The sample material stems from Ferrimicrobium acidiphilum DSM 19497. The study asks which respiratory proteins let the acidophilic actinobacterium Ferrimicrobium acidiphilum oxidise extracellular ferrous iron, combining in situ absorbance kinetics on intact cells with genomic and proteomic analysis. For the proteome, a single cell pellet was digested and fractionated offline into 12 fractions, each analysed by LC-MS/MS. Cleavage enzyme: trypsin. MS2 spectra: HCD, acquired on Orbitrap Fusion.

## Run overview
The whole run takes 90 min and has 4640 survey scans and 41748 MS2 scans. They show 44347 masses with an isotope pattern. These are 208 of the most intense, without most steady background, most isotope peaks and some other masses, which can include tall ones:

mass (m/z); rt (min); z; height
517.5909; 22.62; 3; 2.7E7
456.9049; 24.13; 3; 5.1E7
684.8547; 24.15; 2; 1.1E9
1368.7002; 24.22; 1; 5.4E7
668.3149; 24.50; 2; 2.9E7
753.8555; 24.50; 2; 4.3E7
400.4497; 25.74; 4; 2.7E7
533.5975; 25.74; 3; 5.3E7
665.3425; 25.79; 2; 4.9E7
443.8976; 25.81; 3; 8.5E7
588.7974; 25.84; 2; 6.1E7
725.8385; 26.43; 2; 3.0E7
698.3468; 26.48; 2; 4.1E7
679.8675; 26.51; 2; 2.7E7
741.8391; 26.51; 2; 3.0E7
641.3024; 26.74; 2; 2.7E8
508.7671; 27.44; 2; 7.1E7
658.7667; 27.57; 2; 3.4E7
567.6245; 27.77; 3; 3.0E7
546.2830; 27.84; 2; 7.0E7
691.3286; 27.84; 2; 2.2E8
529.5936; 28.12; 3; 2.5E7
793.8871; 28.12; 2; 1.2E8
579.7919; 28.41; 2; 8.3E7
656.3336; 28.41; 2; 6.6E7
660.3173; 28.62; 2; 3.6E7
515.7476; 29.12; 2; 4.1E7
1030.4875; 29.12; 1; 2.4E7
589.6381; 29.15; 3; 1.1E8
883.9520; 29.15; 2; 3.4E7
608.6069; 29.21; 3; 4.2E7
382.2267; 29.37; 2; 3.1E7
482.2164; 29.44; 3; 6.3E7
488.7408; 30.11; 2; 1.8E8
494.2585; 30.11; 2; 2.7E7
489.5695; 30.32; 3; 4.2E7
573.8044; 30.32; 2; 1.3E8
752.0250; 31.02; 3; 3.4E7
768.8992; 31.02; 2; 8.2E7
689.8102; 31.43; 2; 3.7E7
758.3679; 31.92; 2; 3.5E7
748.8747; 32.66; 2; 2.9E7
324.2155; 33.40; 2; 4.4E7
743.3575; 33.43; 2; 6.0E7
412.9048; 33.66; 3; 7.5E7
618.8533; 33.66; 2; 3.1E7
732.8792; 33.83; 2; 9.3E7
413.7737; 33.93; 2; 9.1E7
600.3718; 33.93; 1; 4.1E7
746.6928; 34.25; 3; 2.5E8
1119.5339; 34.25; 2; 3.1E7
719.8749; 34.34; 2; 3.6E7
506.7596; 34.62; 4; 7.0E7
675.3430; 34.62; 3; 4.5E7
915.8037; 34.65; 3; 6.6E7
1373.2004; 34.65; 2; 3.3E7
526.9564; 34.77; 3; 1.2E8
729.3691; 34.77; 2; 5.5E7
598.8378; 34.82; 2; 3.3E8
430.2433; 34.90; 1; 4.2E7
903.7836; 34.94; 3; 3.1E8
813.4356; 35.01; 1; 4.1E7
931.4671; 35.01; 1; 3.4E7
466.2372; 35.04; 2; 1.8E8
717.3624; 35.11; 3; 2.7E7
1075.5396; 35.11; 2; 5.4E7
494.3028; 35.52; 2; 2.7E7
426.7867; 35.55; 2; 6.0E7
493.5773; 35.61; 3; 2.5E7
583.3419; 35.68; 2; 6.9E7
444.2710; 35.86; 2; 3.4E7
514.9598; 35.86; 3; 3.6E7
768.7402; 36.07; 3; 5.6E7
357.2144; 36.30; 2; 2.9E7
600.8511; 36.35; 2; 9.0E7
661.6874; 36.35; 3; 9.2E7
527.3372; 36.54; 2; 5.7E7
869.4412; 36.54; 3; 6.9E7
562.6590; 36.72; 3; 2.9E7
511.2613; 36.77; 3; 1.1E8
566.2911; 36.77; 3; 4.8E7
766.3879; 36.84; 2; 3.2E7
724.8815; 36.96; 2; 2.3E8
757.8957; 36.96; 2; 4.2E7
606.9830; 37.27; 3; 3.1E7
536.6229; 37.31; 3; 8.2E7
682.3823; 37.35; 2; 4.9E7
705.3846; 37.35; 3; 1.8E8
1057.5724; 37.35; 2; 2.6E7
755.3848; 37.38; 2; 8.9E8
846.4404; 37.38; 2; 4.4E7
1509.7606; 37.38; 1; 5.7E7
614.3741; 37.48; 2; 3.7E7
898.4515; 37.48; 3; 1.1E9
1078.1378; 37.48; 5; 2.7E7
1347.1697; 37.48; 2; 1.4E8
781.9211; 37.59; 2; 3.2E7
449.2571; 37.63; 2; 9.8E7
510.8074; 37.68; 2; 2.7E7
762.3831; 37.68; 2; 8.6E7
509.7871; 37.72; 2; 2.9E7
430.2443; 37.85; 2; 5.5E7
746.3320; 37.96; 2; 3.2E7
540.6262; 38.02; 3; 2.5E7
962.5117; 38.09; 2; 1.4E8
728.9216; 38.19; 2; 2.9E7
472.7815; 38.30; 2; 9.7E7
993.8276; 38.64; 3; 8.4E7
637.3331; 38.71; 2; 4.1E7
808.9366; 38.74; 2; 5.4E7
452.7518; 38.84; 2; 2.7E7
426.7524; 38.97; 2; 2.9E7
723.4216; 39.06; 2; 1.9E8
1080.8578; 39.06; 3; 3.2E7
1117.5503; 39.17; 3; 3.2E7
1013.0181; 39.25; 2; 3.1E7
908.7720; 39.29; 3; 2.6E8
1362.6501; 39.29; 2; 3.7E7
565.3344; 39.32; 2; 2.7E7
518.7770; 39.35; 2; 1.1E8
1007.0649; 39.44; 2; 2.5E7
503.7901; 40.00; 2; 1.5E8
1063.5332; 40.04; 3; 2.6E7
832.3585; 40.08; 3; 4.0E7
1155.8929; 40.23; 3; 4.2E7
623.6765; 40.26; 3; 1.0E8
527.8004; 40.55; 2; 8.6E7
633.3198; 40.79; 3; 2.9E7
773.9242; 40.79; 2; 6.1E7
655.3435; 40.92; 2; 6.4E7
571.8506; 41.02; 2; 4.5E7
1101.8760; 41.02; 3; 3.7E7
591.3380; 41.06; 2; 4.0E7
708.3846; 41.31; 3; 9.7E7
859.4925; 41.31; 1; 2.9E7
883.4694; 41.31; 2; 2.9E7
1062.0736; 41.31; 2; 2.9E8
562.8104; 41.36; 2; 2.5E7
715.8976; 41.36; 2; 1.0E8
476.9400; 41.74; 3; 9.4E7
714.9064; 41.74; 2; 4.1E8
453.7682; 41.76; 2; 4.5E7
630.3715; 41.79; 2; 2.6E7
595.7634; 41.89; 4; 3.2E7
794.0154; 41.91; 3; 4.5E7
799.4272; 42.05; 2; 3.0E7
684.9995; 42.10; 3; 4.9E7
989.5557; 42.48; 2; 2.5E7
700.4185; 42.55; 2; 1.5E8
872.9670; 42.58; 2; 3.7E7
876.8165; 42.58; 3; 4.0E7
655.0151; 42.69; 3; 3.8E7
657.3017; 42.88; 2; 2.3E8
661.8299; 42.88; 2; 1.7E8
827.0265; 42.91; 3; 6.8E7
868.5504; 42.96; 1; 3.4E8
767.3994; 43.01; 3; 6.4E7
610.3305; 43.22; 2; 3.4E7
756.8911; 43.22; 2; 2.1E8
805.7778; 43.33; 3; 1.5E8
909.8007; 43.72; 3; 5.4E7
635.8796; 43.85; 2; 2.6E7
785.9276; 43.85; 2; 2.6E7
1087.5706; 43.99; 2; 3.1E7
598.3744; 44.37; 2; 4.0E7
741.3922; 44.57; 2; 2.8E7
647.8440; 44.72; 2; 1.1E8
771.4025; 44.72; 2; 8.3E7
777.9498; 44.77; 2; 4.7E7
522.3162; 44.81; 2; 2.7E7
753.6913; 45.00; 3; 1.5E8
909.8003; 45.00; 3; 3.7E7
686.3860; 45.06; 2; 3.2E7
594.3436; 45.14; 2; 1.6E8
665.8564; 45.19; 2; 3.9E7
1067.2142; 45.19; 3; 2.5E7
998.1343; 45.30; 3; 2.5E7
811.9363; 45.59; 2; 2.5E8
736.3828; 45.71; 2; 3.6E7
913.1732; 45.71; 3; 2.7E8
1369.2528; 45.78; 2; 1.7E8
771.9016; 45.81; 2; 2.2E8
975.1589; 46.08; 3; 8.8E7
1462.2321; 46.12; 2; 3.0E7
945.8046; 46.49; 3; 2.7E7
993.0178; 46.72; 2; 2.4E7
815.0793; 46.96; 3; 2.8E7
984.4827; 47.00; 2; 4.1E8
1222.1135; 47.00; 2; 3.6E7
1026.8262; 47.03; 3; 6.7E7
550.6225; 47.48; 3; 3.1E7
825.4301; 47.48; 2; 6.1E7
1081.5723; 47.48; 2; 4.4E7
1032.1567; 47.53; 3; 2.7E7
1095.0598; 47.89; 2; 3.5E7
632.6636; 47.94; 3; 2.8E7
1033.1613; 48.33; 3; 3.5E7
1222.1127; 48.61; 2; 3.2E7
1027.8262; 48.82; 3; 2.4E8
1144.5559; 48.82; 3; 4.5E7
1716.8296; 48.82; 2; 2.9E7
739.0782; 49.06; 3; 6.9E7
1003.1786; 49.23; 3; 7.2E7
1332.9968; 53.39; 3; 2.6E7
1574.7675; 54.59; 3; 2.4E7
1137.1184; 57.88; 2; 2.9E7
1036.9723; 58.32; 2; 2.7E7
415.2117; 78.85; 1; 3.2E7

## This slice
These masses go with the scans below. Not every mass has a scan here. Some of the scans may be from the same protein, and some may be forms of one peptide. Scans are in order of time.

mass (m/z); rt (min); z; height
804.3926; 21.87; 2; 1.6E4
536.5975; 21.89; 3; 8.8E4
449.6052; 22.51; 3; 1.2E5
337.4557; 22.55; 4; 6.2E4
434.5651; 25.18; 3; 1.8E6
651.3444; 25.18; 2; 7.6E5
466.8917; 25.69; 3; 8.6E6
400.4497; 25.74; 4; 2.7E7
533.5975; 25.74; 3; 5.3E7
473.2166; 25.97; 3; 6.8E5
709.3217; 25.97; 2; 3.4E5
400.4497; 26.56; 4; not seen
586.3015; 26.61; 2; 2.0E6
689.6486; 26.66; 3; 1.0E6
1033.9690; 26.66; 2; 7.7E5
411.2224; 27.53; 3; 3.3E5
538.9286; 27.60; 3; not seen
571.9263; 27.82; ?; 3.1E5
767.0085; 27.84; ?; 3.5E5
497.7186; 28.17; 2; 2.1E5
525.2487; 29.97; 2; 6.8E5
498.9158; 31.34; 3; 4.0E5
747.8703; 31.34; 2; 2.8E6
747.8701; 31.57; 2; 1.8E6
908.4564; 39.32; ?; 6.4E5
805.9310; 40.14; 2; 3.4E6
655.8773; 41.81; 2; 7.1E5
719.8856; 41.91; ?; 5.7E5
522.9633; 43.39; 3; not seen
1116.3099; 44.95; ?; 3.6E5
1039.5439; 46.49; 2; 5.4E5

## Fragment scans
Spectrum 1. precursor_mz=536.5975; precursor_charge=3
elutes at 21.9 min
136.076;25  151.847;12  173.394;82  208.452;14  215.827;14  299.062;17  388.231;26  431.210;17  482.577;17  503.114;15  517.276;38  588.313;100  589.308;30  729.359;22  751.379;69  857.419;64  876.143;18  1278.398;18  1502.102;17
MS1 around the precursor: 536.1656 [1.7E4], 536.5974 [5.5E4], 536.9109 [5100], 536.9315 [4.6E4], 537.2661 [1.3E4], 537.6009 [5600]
What each peak is: 136.076 immonium Y; 388.231 y3; 431.210 y7-H2O(2+); 517.276 y4; 588.313 y5; 729.359 b6; 751.379 y6; 857.419 b7
Best candidate: ERVESQQYAEVNR - 0.90
From: DNA-directed RNA polymerase subunit beta' (rpoC, A0A0D8FX28)

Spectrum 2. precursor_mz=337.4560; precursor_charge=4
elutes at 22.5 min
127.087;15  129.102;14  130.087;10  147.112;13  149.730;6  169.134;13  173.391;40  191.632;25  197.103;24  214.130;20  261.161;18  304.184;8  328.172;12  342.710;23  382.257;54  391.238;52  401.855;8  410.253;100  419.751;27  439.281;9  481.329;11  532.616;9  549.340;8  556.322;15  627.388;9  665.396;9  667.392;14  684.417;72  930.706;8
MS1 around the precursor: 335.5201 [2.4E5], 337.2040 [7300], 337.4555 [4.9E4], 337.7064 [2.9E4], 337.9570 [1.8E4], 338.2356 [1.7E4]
What each peak is: 129.102 y1-H2O; 130.087 y1-NH3; 147.112 y1; 197.103 b2-NH3; 214.130 b2; 261.161 y7(3+); 328.172 internal GNR; 342.710 y6(2+); 382.257 a4; 391.238 y7(2+); 410.253 b4; 419.751 y8(2+); 627.388 y5; 667.392 y6-NH3; 684.417 y6
Best candidate: GRPVVGPGNRPLK - 0.99
From: DNA-directed RNA polymerase subunit beta' (rpoC, A0A0D8FX28)

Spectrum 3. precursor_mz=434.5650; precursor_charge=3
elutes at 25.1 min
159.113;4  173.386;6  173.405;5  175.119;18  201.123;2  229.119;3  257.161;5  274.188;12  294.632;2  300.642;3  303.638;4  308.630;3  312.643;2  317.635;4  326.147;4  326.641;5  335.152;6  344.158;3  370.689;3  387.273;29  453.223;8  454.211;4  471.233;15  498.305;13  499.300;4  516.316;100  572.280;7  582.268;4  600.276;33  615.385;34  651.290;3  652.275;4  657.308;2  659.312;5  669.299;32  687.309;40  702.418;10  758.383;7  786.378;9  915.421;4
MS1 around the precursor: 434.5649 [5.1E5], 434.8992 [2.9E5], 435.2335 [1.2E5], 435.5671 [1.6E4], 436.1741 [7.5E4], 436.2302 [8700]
What each peak is: 175.119 y1; 201.123 internal VE-CO; 229.119 internal VE; 257.161 y2-NH3; 274.188 y2; 300.642 b5(2+); 335.152 b6-H2O(2+); 344.158 b6(2+); 387.273 y3; 453.223 b4-H2O; 454.211 b4-NH3; 471.233 b4; 498.305 y4-H2O; 516.316 y4; 572.280 a5; 582.268 b5-H2O; 600.276 b5; 615.385 y5; 659.312 a6; 669.299 b6-H2O; 687.309 b6; 702.418 y6; 758.383 a7; 786.378 b7; 915.421 b8
Best candidate: ERANQ[+0.9840]SVELVR - 0.98
From: DNA-directed RNA polymerase subunit beta' (rpoC, A0A0D8FX28)

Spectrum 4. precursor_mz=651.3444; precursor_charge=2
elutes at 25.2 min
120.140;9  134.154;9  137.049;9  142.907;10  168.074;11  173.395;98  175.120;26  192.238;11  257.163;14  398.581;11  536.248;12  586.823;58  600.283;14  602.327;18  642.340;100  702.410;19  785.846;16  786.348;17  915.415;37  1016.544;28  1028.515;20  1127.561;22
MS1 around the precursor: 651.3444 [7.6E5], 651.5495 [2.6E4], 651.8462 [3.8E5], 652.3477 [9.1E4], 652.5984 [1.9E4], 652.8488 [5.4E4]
The same neutral mass as scan 3, at another charge and at about the same time. The peaks in common include scan 3's b5, b8, y1 and y6.
What each peak is: 175.120 y1; 257.163 y2-NH3; 586.823 y10(2+); 600.283 b5; 642.340 p-H2O(2+); 702.410 y6; 915.415 b8; 1016.544 y9; 1028.515 b9; 1127.561 b10
Best candidate: ERANQ[+0.9840]SVELVR - 0.80; or ERAN[+0.9840]QSVELVR - 0.15
From: DNA-directed RNA polymerase subunit beta' (rpoC, A0A0D8FX28)

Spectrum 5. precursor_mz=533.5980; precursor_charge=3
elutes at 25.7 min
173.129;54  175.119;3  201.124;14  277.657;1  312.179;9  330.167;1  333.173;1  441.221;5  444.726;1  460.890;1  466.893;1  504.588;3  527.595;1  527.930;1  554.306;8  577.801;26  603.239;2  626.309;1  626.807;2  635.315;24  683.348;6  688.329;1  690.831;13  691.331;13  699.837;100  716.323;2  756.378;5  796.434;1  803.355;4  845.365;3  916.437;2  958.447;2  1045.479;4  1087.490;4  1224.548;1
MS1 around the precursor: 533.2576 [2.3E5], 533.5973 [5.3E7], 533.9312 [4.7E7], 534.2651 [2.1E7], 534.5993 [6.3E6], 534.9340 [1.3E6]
What each peak is: 173.129 a2; 175.119 y1; 201.124 b2; 277.657 y4(2+); 312.179 y2; 330.167 b3; 333.173 y5-H2O(2+); 441.221 y3; 466.893 y11(3+); 504.588 y12(3+); 527.595 p-H2O(3+); 527.930 p-H2O(3+) M+1; 554.306 y4; 577.801 y9(2+); 626.309 y10-H2O(2+); 626.807 y10-NH3(2+); 635.315 y10(2+); 683.348 y5; 688.329 b6; 690.831 y11-H2O(2+); 691.331 y11-H2O(2+) M+1; 699.837 y11(2+); 756.378 y12(2+); 796.434 y6; 803.355 b7; 916.437 b8; 1045.479 b9
Best candidate: SLEDSRDIEIEHR - 0.99
From: DNA-directed RNA polymerase subunit beta' (rpoC, A0A0D8FX28)

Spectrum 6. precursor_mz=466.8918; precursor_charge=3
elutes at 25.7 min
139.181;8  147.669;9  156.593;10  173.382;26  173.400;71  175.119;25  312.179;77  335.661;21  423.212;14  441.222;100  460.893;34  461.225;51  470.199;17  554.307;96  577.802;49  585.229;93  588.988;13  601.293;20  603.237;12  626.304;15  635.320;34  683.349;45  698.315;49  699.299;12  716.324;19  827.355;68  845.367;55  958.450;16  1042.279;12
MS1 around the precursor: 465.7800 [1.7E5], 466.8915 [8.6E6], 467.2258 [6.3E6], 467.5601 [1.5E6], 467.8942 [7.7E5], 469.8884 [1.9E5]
Compared with scan 5, the neutral mass is about 200.12 Da lighter. Shared peaks include scan 5's y1, y2, y3, y4, y5, y9(2+) and y10(2+). Moved by the same mass: scan 5's b7 to 603.237 (b5 here), b8 to 716.324 (b6 here), b9 to 845.367 (b7 here).
What each peak is: 156.593 y2(2+); 175.119 y1; 312.179 y2; 423.212 y3-H2O; 441.222 y3; 460.893 p-H2O(3+); 461.225 p-H2O(3+) M+1; 470.199 b4-H2O; 554.307 y4; 577.802 y9(2+); 585.229 b5-H2O; 603.237 b5; 626.304 y10-H2O(2+); 635.320 y10(2+); 683.349 y5; 698.315 b6-H2O; 699.299 b6-NH3; 716.324 b6; 827.355 b7-H2O; 845.367 b7; 958.450 b8
Best candidate: EDSRDIEIEHR - 0.99
From: DNA-directed RNA polymerase subunit beta' (rpoC, A0A0D8FX28)

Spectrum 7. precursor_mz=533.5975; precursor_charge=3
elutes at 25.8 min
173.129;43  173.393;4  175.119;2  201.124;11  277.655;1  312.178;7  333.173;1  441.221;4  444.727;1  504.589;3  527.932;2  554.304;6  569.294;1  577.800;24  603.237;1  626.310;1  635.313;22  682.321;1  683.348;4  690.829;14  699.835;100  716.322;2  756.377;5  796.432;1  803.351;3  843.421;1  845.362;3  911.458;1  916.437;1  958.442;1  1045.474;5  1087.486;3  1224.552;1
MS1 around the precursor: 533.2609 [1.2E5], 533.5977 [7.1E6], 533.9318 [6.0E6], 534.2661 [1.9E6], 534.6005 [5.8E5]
Same precursor as scan 5 and at about the same time. Recurring here: scan 5's y4(2+), y5, y6, y9(2+), y10(2+), y11(2+), y12(2+) and y12(3+).
What each peak is: 173.129 a2; 175.119 y1; 201.124 b2; 277.655 y4(2+); 312.178 y2; 333.173 y5-H2O(2+); 441.221 y3; 504.589 y12(3+); 554.304 y4; 577.800 y9(2+); 626.310 y10-H2O(2+); 635.313 y10(2+); 683.348 y5; 690.829 y11-H2O(2+); 699.835 y11(2+); 756.377 y12(2+); 796.432 y6; 803.351 b7; 911.458 y7; 916.437 b8; 1045.474 b9
Best candidate: SLEDSRDIEIEHR - 0.99
From: DNA-directed RNA polymerase subunit beta' (rpoC, A0A0D8FX28)

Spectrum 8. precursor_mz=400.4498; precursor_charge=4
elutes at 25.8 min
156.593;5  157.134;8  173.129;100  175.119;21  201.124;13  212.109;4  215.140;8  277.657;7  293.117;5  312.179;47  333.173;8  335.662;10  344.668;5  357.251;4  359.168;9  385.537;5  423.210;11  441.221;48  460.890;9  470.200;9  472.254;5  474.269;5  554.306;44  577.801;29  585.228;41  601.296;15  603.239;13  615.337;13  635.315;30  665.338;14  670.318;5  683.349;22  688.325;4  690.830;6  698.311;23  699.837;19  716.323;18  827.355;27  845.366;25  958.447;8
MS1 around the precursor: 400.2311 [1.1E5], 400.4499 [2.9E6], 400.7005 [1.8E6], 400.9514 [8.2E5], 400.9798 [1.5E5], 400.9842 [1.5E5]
The same neutral mass as scan 7, at another charge and at about the same time. Recurring here: scan 7's y2, y3, y4, y4(2+), y5, y9(2+), y10(2+) and y11(2+).
What each peak is: 156.593 y2(2+); 173.129 a2; 175.119 y1; 201.124 b2; 212.109 y3-H2O(2+); 277.657 y4(2+); 312.179 y2; 333.173 y5-H2O(2+); 335.662 b6-H2O(2+); 344.668 b6(2+); 359.168 internal DSR; 385.537 y9(3+); 423.210 y3-H2O; 441.221 y3; 472.254 internal SRDI; 554.306 y4; 577.801 y9(2+); 635.315 y10(2+); 665.338 y5-H2O; 670.318 b6-H2O; 683.349 y5; 688.325 b6; 690.830 y11-H2O(2+); 699.837 y11(2+)
Best candidate: SLEDSRDIEIEHR - 0.99
From: DNA-directed RNA polymerase subunit beta' (rpoC, A0A0D8FX28)

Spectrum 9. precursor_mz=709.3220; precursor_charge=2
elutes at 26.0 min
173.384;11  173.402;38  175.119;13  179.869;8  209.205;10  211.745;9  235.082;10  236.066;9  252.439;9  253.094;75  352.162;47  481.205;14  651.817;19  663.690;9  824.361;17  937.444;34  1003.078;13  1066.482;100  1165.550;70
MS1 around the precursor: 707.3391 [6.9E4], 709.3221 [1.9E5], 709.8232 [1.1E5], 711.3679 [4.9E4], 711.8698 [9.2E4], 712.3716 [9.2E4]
What each peak is: 175.119 y1; 235.082 b2-H2O; 253.094 b2; 352.162 b3; 481.205 b4; 824.361 y7; 937.444 y8; 1066.482 y9; 1165.550 y10
Best candidate: DHVELDYQAGDR - 0.99
From: Methyl-accepting chemotaxis protein PctA (pctA, A0A0D8FRX0)

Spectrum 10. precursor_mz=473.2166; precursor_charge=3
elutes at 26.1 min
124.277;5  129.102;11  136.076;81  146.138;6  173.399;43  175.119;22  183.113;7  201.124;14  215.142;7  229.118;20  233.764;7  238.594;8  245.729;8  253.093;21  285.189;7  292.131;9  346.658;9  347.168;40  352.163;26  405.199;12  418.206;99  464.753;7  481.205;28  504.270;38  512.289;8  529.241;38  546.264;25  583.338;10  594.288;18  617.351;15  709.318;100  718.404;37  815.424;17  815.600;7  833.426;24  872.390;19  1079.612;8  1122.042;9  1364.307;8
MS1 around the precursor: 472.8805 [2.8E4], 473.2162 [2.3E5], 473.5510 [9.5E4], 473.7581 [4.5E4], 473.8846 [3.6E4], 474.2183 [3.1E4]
The same neutral mass as scan 9, at another charge and at about the same time. The peaks in common include scan 9's b2, b3, b4 and y1.
What each peak is: 136.076 immonium Y; 175.119 y1; 201.124 internal VE-CO; 229.118 internal VE; 253.093 b2; 292.131 internal YQ; 346.658 y6-NH3(2+); 347.168 y3; 352.163 b3; 418.206 y4; 481.205 b4; 529.241 y5-NH3; 546.264 y5; 594.288 b5; 709.318 b6; 872.390 b7
Best candidate: DHVELDYQAGDR - 0.99
From: Methyl-accepting chemotaxis protein PctA (pctA, A0A0D8FRX0)

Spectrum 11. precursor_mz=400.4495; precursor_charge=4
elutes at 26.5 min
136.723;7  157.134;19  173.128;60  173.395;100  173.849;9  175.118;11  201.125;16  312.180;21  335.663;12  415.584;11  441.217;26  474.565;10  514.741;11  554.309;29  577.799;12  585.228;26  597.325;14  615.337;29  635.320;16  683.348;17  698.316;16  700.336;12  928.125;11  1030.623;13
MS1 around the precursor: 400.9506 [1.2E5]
The same precursor as scan 8. Recurring here: scan 8's b2, y1, y2, y3, y4, y5, y9(2+) and y10(2+).
What each peak is: 173.128 a2; 175.118 y1; 201.125 b2; 312.180 y2; 335.663 b6-H2O(2+); 441.217 y3; 554.309 y4; 577.799 y9(2+); 635.320 y10(2+); 683.348 y5
Best candidate: SLEDSRDIEIEHR - 0.99
From: DNA-directed RNA polymerase subunit beta' (rpoC, A0A0D8FX28)

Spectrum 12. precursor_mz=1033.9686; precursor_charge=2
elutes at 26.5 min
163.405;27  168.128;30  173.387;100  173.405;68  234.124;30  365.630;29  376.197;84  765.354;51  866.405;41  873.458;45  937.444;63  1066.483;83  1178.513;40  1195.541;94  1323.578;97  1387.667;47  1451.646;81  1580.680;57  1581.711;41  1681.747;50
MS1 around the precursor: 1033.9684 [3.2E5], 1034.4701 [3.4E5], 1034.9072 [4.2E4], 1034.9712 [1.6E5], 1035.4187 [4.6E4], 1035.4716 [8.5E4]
What each peak is: 376.197 y3; 765.354 y6; 866.405 y7; 937.444 y8; 1066.483 y9; 1178.513 y10-NH3; 1195.541 y10; 1323.578 y11; 1451.646 y12; 1580.680 y13; 1681.747 y14
Best candidate: INSATEQQEEATM[+15.9949]EISNR - 0.99
From: Methyl-accepting chemotaxis protein PctA (pctA, A0A0D8FRX0)

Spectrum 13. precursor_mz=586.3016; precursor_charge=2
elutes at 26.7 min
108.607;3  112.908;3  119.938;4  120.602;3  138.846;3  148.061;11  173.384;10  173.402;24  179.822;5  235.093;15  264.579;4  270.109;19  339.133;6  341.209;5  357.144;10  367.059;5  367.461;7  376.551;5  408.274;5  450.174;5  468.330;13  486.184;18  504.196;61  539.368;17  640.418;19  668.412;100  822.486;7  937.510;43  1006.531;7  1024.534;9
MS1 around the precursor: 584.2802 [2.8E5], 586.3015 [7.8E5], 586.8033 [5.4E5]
What each peak is: 148.061 y1; 235.093 y2; 270.109 internal PGD; 357.144 internal PGDS; 468.330 b4; 486.184 y5-H2O; 504.196 y5; 539.368 b5; 640.418 a6; 668.412 b6; 822.486 b8; 937.510 b9; 1006.531 b10-H2O; 1024.534 b10
Best candidate: RVLVAEPGDSE - 0.99
From: DNA-directed RNA polymerase subunit beta' (rpoC, A0A0D8FX28)

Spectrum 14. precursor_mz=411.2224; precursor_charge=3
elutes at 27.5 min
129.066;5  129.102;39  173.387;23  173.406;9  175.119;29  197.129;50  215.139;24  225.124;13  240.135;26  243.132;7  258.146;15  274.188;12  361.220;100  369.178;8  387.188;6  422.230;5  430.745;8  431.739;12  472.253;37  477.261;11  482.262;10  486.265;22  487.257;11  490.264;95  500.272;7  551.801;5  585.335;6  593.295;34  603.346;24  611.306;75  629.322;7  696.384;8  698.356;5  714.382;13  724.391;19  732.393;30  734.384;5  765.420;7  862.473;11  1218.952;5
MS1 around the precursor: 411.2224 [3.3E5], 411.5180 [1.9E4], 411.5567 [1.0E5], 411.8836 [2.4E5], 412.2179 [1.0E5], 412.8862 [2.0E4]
What each peak is: 175.119 y1; 215.139 a2; 225.124 b2-H2O; 240.135 internal EK-H2O; 243.132 b2; 258.146 internal EK; 274.188 y2; 361.220 y3; 369.178 internal EKE-H2O; 387.188 internal EKE; 422.230 y7-NH3(2+); 430.745 y7(2+); 472.253 y4-H2O; 482.262 b4-H2O; 486.265 y8-H2O(2+); 490.264 y4; 500.272 b4; 551.801 y9(2+); 585.335 y5-H2O; 603.346 y5; 611.306 b5-H2O; 629.322 b5; 714.382 y6-H2O; 724.391 b6-H2O; 732.393 y6
Best candidate: Q[+0.9840]LEKEIQ[+0.9840]SVR - 0.99
From: DNA-directed RNA polymerase subunit beta' (rpoC, A0A0D8FX28)

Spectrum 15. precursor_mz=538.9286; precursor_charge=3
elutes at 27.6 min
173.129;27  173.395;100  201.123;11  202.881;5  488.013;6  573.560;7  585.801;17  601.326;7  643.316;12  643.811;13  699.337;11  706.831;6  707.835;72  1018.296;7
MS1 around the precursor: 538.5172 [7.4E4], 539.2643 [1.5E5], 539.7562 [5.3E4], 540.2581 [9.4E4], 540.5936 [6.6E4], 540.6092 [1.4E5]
What each peak is: 173.129 a2; 201.123 b2; 585.801 y9(2+); 643.316 y10(2+); 699.337 y5; 707.835 y11(2+)
Best candidate: SLEDSRDIEIEH[+15.9949]R - 0.35
From: DNA-directed RNA polymerase subunit beta' (rpoC, A0A0D8FX28), if the peptide is right

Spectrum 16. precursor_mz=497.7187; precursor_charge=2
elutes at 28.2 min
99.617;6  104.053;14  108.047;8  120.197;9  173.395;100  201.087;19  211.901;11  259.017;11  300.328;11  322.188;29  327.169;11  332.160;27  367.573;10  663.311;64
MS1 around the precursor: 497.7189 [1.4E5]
What each peak is: 104.053 immonium M; 201.087 b2; 322.188 y2; 332.160 y5(2+); 663.311 y5
Best candidate: EAMPEDFR - 0.70
From: DNA-directed RNA polymerase subunit beta' (rpoC, A0A0D8FX28), if the peptide is right

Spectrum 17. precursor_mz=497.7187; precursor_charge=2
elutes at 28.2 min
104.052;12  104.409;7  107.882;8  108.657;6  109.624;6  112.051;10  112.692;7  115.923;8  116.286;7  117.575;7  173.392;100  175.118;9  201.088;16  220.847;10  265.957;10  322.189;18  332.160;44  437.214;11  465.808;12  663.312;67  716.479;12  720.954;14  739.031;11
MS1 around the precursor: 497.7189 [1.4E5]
What each peak is: 104.052 immonium M; 175.118 y1; 201.088 b2; 322.189 y2; 332.160 y5(2+); 437.214 y3; 663.312 y5
Best candidate: EAMPEDFR - 0.99
From: DNA-directed RNA polymerase subunit beta' (rpoC, A0A0D8FX28)

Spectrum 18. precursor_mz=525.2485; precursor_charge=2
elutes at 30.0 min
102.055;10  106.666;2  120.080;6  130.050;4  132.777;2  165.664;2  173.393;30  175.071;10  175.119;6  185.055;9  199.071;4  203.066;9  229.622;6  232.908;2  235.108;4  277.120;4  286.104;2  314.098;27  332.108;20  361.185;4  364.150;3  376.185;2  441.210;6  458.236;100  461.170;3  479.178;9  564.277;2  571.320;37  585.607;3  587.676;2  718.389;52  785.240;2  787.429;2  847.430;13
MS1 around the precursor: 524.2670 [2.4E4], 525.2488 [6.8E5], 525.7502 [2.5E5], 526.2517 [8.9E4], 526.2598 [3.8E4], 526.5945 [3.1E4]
What each peak is: 102.055 immonium E; 120.080 immonium F; 175.071 a2; 175.119 y1; 185.055 b2-H2O; 203.066 b2; 229.622 y4(2+); 277.120 internal EF; 314.098 b3-H2O; 332.108 b3; 361.185 y3; 364.150 internal SEF; 441.210 y4-NH3; 458.236 y4; 461.170 b4-H2O; 479.178 b4; 571.320 y5; 718.389 y6; 847.430 y7
Best candidate: DSEFLPGER - 0.99
From: DNA-directed RNA polymerase subunit beta' (rpoC, A0A0D8FX28)

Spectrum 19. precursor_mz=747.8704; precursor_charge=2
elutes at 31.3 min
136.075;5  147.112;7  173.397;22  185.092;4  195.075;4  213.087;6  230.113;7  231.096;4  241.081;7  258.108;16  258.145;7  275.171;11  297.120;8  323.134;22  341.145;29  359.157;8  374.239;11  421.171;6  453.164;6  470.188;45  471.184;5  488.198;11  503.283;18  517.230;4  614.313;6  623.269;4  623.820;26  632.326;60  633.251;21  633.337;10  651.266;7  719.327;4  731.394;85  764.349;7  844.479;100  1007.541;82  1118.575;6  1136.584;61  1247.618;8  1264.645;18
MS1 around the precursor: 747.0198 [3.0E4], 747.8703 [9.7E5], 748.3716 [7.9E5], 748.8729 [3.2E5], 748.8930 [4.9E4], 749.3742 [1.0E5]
What each peak is: 136.075 immonium Y; 147.112 y1; 213.087 b2-H2O; 230.113 internal TQ; 231.096 b2; 258.108 internal QQ[+0.9840]; 258.145 y2-NH3; 275.171 y2; 341.145 b3-H2O; 359.157 b3; 374.239 y3; 421.171 internal QQ[+0.9840]Y; 470.188 b4-H2O; 488.198 b4; 503.283 y4; 614.313 y5-H2O; 623.269 a5; 623.820 y10-H2O(2+); 632.326 y5; 633.251 b5-H2O; 651.266 b5; 731.394 y6; 764.349 b6; 844.479 y7; 1007.541 y8; 1118.575 y9-H2O; 1136.584 y9; 1247.618 y10-NH3; 1264.645 y10
Best candidate: ETQQ[+0.9840]YLVEEVQK - 0.99
From: DNA-directed RNA polymerase subunit beta' (rpoC, A0A0D8FX28)

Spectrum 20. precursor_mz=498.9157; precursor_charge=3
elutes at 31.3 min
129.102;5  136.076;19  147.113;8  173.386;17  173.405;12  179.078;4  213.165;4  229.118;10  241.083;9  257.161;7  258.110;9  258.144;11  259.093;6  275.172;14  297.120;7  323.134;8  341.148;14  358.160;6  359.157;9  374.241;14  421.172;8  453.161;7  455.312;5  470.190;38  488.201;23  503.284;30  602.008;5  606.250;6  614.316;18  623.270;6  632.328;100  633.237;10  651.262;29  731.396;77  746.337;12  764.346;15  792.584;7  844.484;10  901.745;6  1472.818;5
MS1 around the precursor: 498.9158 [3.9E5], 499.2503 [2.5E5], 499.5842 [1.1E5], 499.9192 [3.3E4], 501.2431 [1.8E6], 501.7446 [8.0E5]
Same neutral mass as scan 19, at another charge and at about the same time. The peaks in common include scan 19's b6, y1, y2, y3, y4, y5, y6 and y7.
What each peak is: 129.102 y1-H2O; 136.076 immonium Y; 147.113 y1; 229.118 internal VE; 241.083 internal EE-H2O; 257.161 y2-H2O; 258.110 internal QQ[+0.9840]; 258.144 y2-NH3; 259.093 internal EE; 275.172 y2; 341.148 b3-H2O; 358.160 internal VEE; 359.157 b3; 374.241 y3; 421.172 internal QQ[+0.9840]Y; 470.190 b4-H2O; 488.201 b4; 503.284 y4; 614.316 y5-H2O; 623.270 a5; 632.328 y5; 651.262 b5; 731.396 y6; 746.337 b6-H2O; 764.346 b6; 844.484 y7
Best candidate: ETQQ[+0.9840]YLVEEVQK - 0.98
From: DNA-directed RNA polymerase subunit beta' (rpoC, A0A0D8FX28)

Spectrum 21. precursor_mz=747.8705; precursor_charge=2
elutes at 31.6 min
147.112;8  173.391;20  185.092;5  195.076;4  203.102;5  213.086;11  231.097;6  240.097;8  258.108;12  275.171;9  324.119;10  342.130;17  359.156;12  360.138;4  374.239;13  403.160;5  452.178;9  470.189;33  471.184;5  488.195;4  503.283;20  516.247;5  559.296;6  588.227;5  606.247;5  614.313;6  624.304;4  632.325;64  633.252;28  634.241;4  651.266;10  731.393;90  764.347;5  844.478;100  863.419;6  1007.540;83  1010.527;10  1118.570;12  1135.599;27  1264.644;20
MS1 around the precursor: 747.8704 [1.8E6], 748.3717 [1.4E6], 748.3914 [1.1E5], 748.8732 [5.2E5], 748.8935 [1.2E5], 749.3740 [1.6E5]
Same precursor as scan 19 and at about the same time. A modification may sit on another residue here, which would move the fragments between the two sites. The peaks in common include scan 19's y2, y3, y4, y5, y6, y7, y8 and y10.
What each peak is: 147.112 y1; 203.102 a2; 213.086 b2-H2O; 231.097 b2; 258.108 internal Q[+0.9840]Q; 275.171 y2; 342.130 b3-H2O; 359.156 internal TQ[+0.9840]Q; 360.138 b3; 374.239 y3; 470.189 b4-H2O; 488.195 b4; 503.283 y4; 559.296 y9-H2O(2+); 614.313 y5-H2O; 624.304 y10-NH3(2+); 632.325 y5; 633.252 b5-H2O; 634.241 b5-NH3; 651.266 b5; 731.393 y6; 764.347 b6; 844.478 y7; 863.419 b7; 1007.540 y8; 1118.570 y9-NH3; 1135.599 y9; 1264.644 y10
Best candidate: ETQ[+0.9840]QYLVEEVQK - 0.99
From: DNA-directed RNA polymerase subunit beta' (rpoC, A0A0D8FX28)

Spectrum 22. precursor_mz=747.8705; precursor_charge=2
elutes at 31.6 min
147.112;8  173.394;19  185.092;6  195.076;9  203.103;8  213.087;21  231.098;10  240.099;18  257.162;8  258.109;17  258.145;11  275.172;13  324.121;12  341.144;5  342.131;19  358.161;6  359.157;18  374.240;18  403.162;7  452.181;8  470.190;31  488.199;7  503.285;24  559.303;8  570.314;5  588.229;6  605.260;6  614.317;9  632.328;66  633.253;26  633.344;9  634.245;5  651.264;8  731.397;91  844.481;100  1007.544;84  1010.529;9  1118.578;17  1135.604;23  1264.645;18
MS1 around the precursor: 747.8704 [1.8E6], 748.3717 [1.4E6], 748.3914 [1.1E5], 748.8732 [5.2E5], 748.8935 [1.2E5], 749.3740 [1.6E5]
The same precursor as scan 21 and at about the same time. The peaks in common include scan 21's y3, y4, y5, y6, y7, y8, y9 and y10.
What each peak is: 147.112 y1; 203.103 a2; 213.087 b2-H2O; 231.098 b2; 257.162 y2-H2O; 258.109 internal Q[+0.9840]Q; 258.145 y2-NH3; 275.172 y2; 341.144 internal TQ[+0.9840]Q-H2O; 342.131 b3-H2O; 358.161 internal VEE; 359.157 internal TQ[+0.9840]Q; 374.240 y3; 470.190 b4-H2O; 488.199 b4; 503.285 y4; 559.303 y9-H2O(2+); 614.317 y5-H2O; 632.328 y5; 633.253 b5-H2O; 651.264 b5; 731.397 y6; 844.481 y7; 1007.544 y8; 1118.578 y9-NH3; 1135.604 y9; 1264.645 y10
Best candidate: ETQ[+0.9840]QYLVEEVQK - 0.95
From: DNA-directed RNA polymerase subunit beta' (rpoC, A0A0D8FX28)

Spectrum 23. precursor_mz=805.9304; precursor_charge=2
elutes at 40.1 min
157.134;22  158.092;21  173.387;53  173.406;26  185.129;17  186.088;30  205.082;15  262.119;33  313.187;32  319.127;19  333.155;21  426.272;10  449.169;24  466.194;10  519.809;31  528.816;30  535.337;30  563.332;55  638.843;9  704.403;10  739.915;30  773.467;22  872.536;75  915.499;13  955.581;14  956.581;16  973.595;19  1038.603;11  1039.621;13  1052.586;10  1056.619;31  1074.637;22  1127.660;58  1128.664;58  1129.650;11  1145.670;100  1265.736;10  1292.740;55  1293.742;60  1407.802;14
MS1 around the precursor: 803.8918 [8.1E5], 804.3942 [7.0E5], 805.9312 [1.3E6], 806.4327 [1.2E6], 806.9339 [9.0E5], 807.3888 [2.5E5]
What each peak is: 157.134 a2; 158.092 internal NA-CO; 185.129 b2; 186.088 internal NA; 205.082 y2; 262.119 internal FN; 313.187 b3; 319.127 y3; 333.155 internal AFN; 426.272 b4; 449.169 y4-NH3; 466.194 y4; 528.816 b10-H2O(2+); 535.337 a5; 563.332 b5; 773.467 b7; 872.536 b8; 955.581 b9-H2O; 956.581 b9-H2O M+1; 1056.619 b10-H2O; 1074.637 b10; 1127.660 b11-H2O; 1128.664 b11-H2O M+1; 1145.670 b11; 1292.740 b12; 1293.742 b12 M+1
Best candidate: AIQIHPLVTTAFNAD - 0.99
From: DNA-directed RNA polymerase subunit beta' (rpoC, A0A0D8FX28)

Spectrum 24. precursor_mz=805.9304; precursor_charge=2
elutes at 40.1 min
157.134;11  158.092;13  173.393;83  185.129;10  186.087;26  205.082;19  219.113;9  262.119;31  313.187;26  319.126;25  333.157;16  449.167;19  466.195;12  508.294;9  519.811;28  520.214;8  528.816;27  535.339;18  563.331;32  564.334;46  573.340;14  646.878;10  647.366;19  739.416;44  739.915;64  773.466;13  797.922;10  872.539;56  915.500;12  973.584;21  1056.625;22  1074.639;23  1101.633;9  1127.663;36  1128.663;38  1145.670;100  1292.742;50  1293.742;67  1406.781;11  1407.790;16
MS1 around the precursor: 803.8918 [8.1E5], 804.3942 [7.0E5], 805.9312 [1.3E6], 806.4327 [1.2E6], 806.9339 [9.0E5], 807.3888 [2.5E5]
The same precursor as scan 23 and at about the same time. Recurring here: that scan's b7, b8, b10, b11, b12, y2, y3 and y4.
What each peak is: 157.134 a2; 158.092 internal NA-CO; 185.129 b2; 186.087 internal NA; 205.082 y2; 219.113 internal AF; 262.119 internal FN; 313.187 b3; 319.126 y3; 333.157 internal AFN; 449.167 y4-NH3; 466.195 y4; 528.816 b10-H2O(2+); 535.339 a5; 563.331 b5; 564.334 b11-H2O(2+); 573.340 b11(2+); 646.878 b12(2+); 739.416 b14(2+); 739.915 b14(2+) M+1; 773.466 b7; 872.539 b8; 973.584 b9; 1056.625 b10-H2O; 1074.639 b10; 1127.663 b11-H2O; 1128.663 b11-H2O M+1; 1145.670 b11; 1292.742 b12; 1293.742 b12 M+1; 1406.781 b13; 1407.790 b13 M+1
Best candidate: AIQIHPLVTTAFNAD - 0.99
From: DNA-directed RNA polymerase subunit beta' (rpoC, A0A0D8FX28)

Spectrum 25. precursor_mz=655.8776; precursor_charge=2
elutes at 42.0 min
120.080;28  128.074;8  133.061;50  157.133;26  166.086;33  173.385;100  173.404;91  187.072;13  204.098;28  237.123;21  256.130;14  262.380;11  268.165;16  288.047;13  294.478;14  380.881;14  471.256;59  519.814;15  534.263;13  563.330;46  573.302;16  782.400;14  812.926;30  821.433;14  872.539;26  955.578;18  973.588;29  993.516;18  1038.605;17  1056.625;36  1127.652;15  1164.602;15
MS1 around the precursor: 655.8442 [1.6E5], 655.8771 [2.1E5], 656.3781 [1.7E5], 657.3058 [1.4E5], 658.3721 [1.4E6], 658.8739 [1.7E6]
Relative to scan 23, the neutral mass is about 300.11 Da lighter. The peaks in common include that scan's b5 and b8. Moved by the same mass: scan 23's y4 to 166.086 (y1 here).
What each peak is: 120.080 immonium F; 157.133 a2; 166.086 y1; 237.123 y2; 563.330 b5; 872.539 b8; 955.578 b9-H2O; 973.588 b9; 1056.625 b10-H2O; 1127.652 b11-H2O
Best candidate: AIQIHPLVTTAF - 0.90
From: DNA-directed RNA polymerase subunit beta' (rpoC, A0A0D8FX28)

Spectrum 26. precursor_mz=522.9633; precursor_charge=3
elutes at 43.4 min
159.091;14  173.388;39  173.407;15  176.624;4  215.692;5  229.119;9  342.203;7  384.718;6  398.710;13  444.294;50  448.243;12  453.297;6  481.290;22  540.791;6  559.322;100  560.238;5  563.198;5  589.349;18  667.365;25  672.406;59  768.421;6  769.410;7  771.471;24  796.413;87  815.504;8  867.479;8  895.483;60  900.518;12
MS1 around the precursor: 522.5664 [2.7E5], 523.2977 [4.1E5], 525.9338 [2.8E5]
What each peak is: 159.091 immonium W; 229.119 internal EV; 342.203 internal EVL; 398.710 b6(2+); 444.294 y4; 448.243 b7(2+); 453.297 a4; 481.290 b4; 559.322 y5; 667.365 b5; 672.406 y6; 768.421 a6; 771.471 y7; 796.413 b6; 895.483 b7; 900.518 y8
Best candidate: RPQVWEVLDGVIR - 0.99
From: DNA-directed RNA polymerase subunit beta' (rpoC, A0A0D8FX28)

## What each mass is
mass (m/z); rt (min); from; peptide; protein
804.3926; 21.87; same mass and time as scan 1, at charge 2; ERVESQQYAEVNR; rpoC
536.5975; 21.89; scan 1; ERVESQQYAEVNR; rpoC
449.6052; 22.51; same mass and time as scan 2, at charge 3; GRPVVGPGNRPLK; rpoC
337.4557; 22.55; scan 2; GRPVVGPGNRPLK; rpoC
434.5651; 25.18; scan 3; ERANQ[+0.9840]SVELVR; rpoC
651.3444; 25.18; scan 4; ERANQ[+0.9840]SVELVR (site uncertain); rpoC
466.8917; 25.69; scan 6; EDSRDIEIEHR; rpoC
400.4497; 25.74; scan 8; SLEDSRDIEIEHR; rpoC
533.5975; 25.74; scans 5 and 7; SLEDSRDIEIEHR; rpoC
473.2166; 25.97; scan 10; DHVELDYQAGDR; pctA
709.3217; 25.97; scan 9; DHVELDYQAGDR; pctA
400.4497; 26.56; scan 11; SLEDSRDIEIEHR; rpoC
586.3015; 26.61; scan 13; RVLVAEPGDSE; rpoC
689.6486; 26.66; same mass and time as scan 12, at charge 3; INSATEQQEEATM[+15.9949]EISNR; pctA
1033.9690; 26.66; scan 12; INSATEQQEEATM[+15.9949]EISNR; pctA
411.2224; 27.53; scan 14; Q[+0.9840]LEKEIQ[+0.9840]SVR; rpoC
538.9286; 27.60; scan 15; SLEDSRDIEIEH[+15.9949]R (only a guess); rpoC, if the peptide is right
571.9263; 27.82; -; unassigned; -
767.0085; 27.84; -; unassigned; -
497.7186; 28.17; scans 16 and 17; EAMPEDFR; rpoC
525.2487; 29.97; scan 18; DSEFLPGER; rpoC
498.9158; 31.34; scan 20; ETQQ[+0.9840]YLVEEVQK; rpoC
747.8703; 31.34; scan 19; ETQQ[+0.9840]YLVEEVQK; rpoC
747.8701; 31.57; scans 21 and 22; ETQ[+0.9840]QYLVEEVQK; rpoC
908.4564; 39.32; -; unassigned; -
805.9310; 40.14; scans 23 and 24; AIQIHPLVTTAFNAD; rpoC
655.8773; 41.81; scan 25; AIQIHPLVTTAF; rpoC
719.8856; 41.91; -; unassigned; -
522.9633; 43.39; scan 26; RPQVWEVLDGVIR; rpoC
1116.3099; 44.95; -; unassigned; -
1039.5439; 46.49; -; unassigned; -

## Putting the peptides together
- Scans 1, 2, 3, 4, 5, 6, 7, 8, 11, 13, 14, 17, 18, 19, 20, 21, 22, 23, 24, 25 and 26: 13 peptides of DNA-directed RNA polymerase subunit beta' (rpoC, A0A0D8FX28). These scans cover residues 168-180, 207-227, 407-419, 499-511, 540-554, 667-674, 1110-1121 and 1145-1172 of its 1281 residues. Scans 15 and 16 may belong here too.
- Scans 9, 10 and 12: 2 peptides of Methyl-accepting chemotaxis protein PctA (pctA, A0A0D8FRX0). These scans cover residues 83-94 and 331-348 of its 373 residues.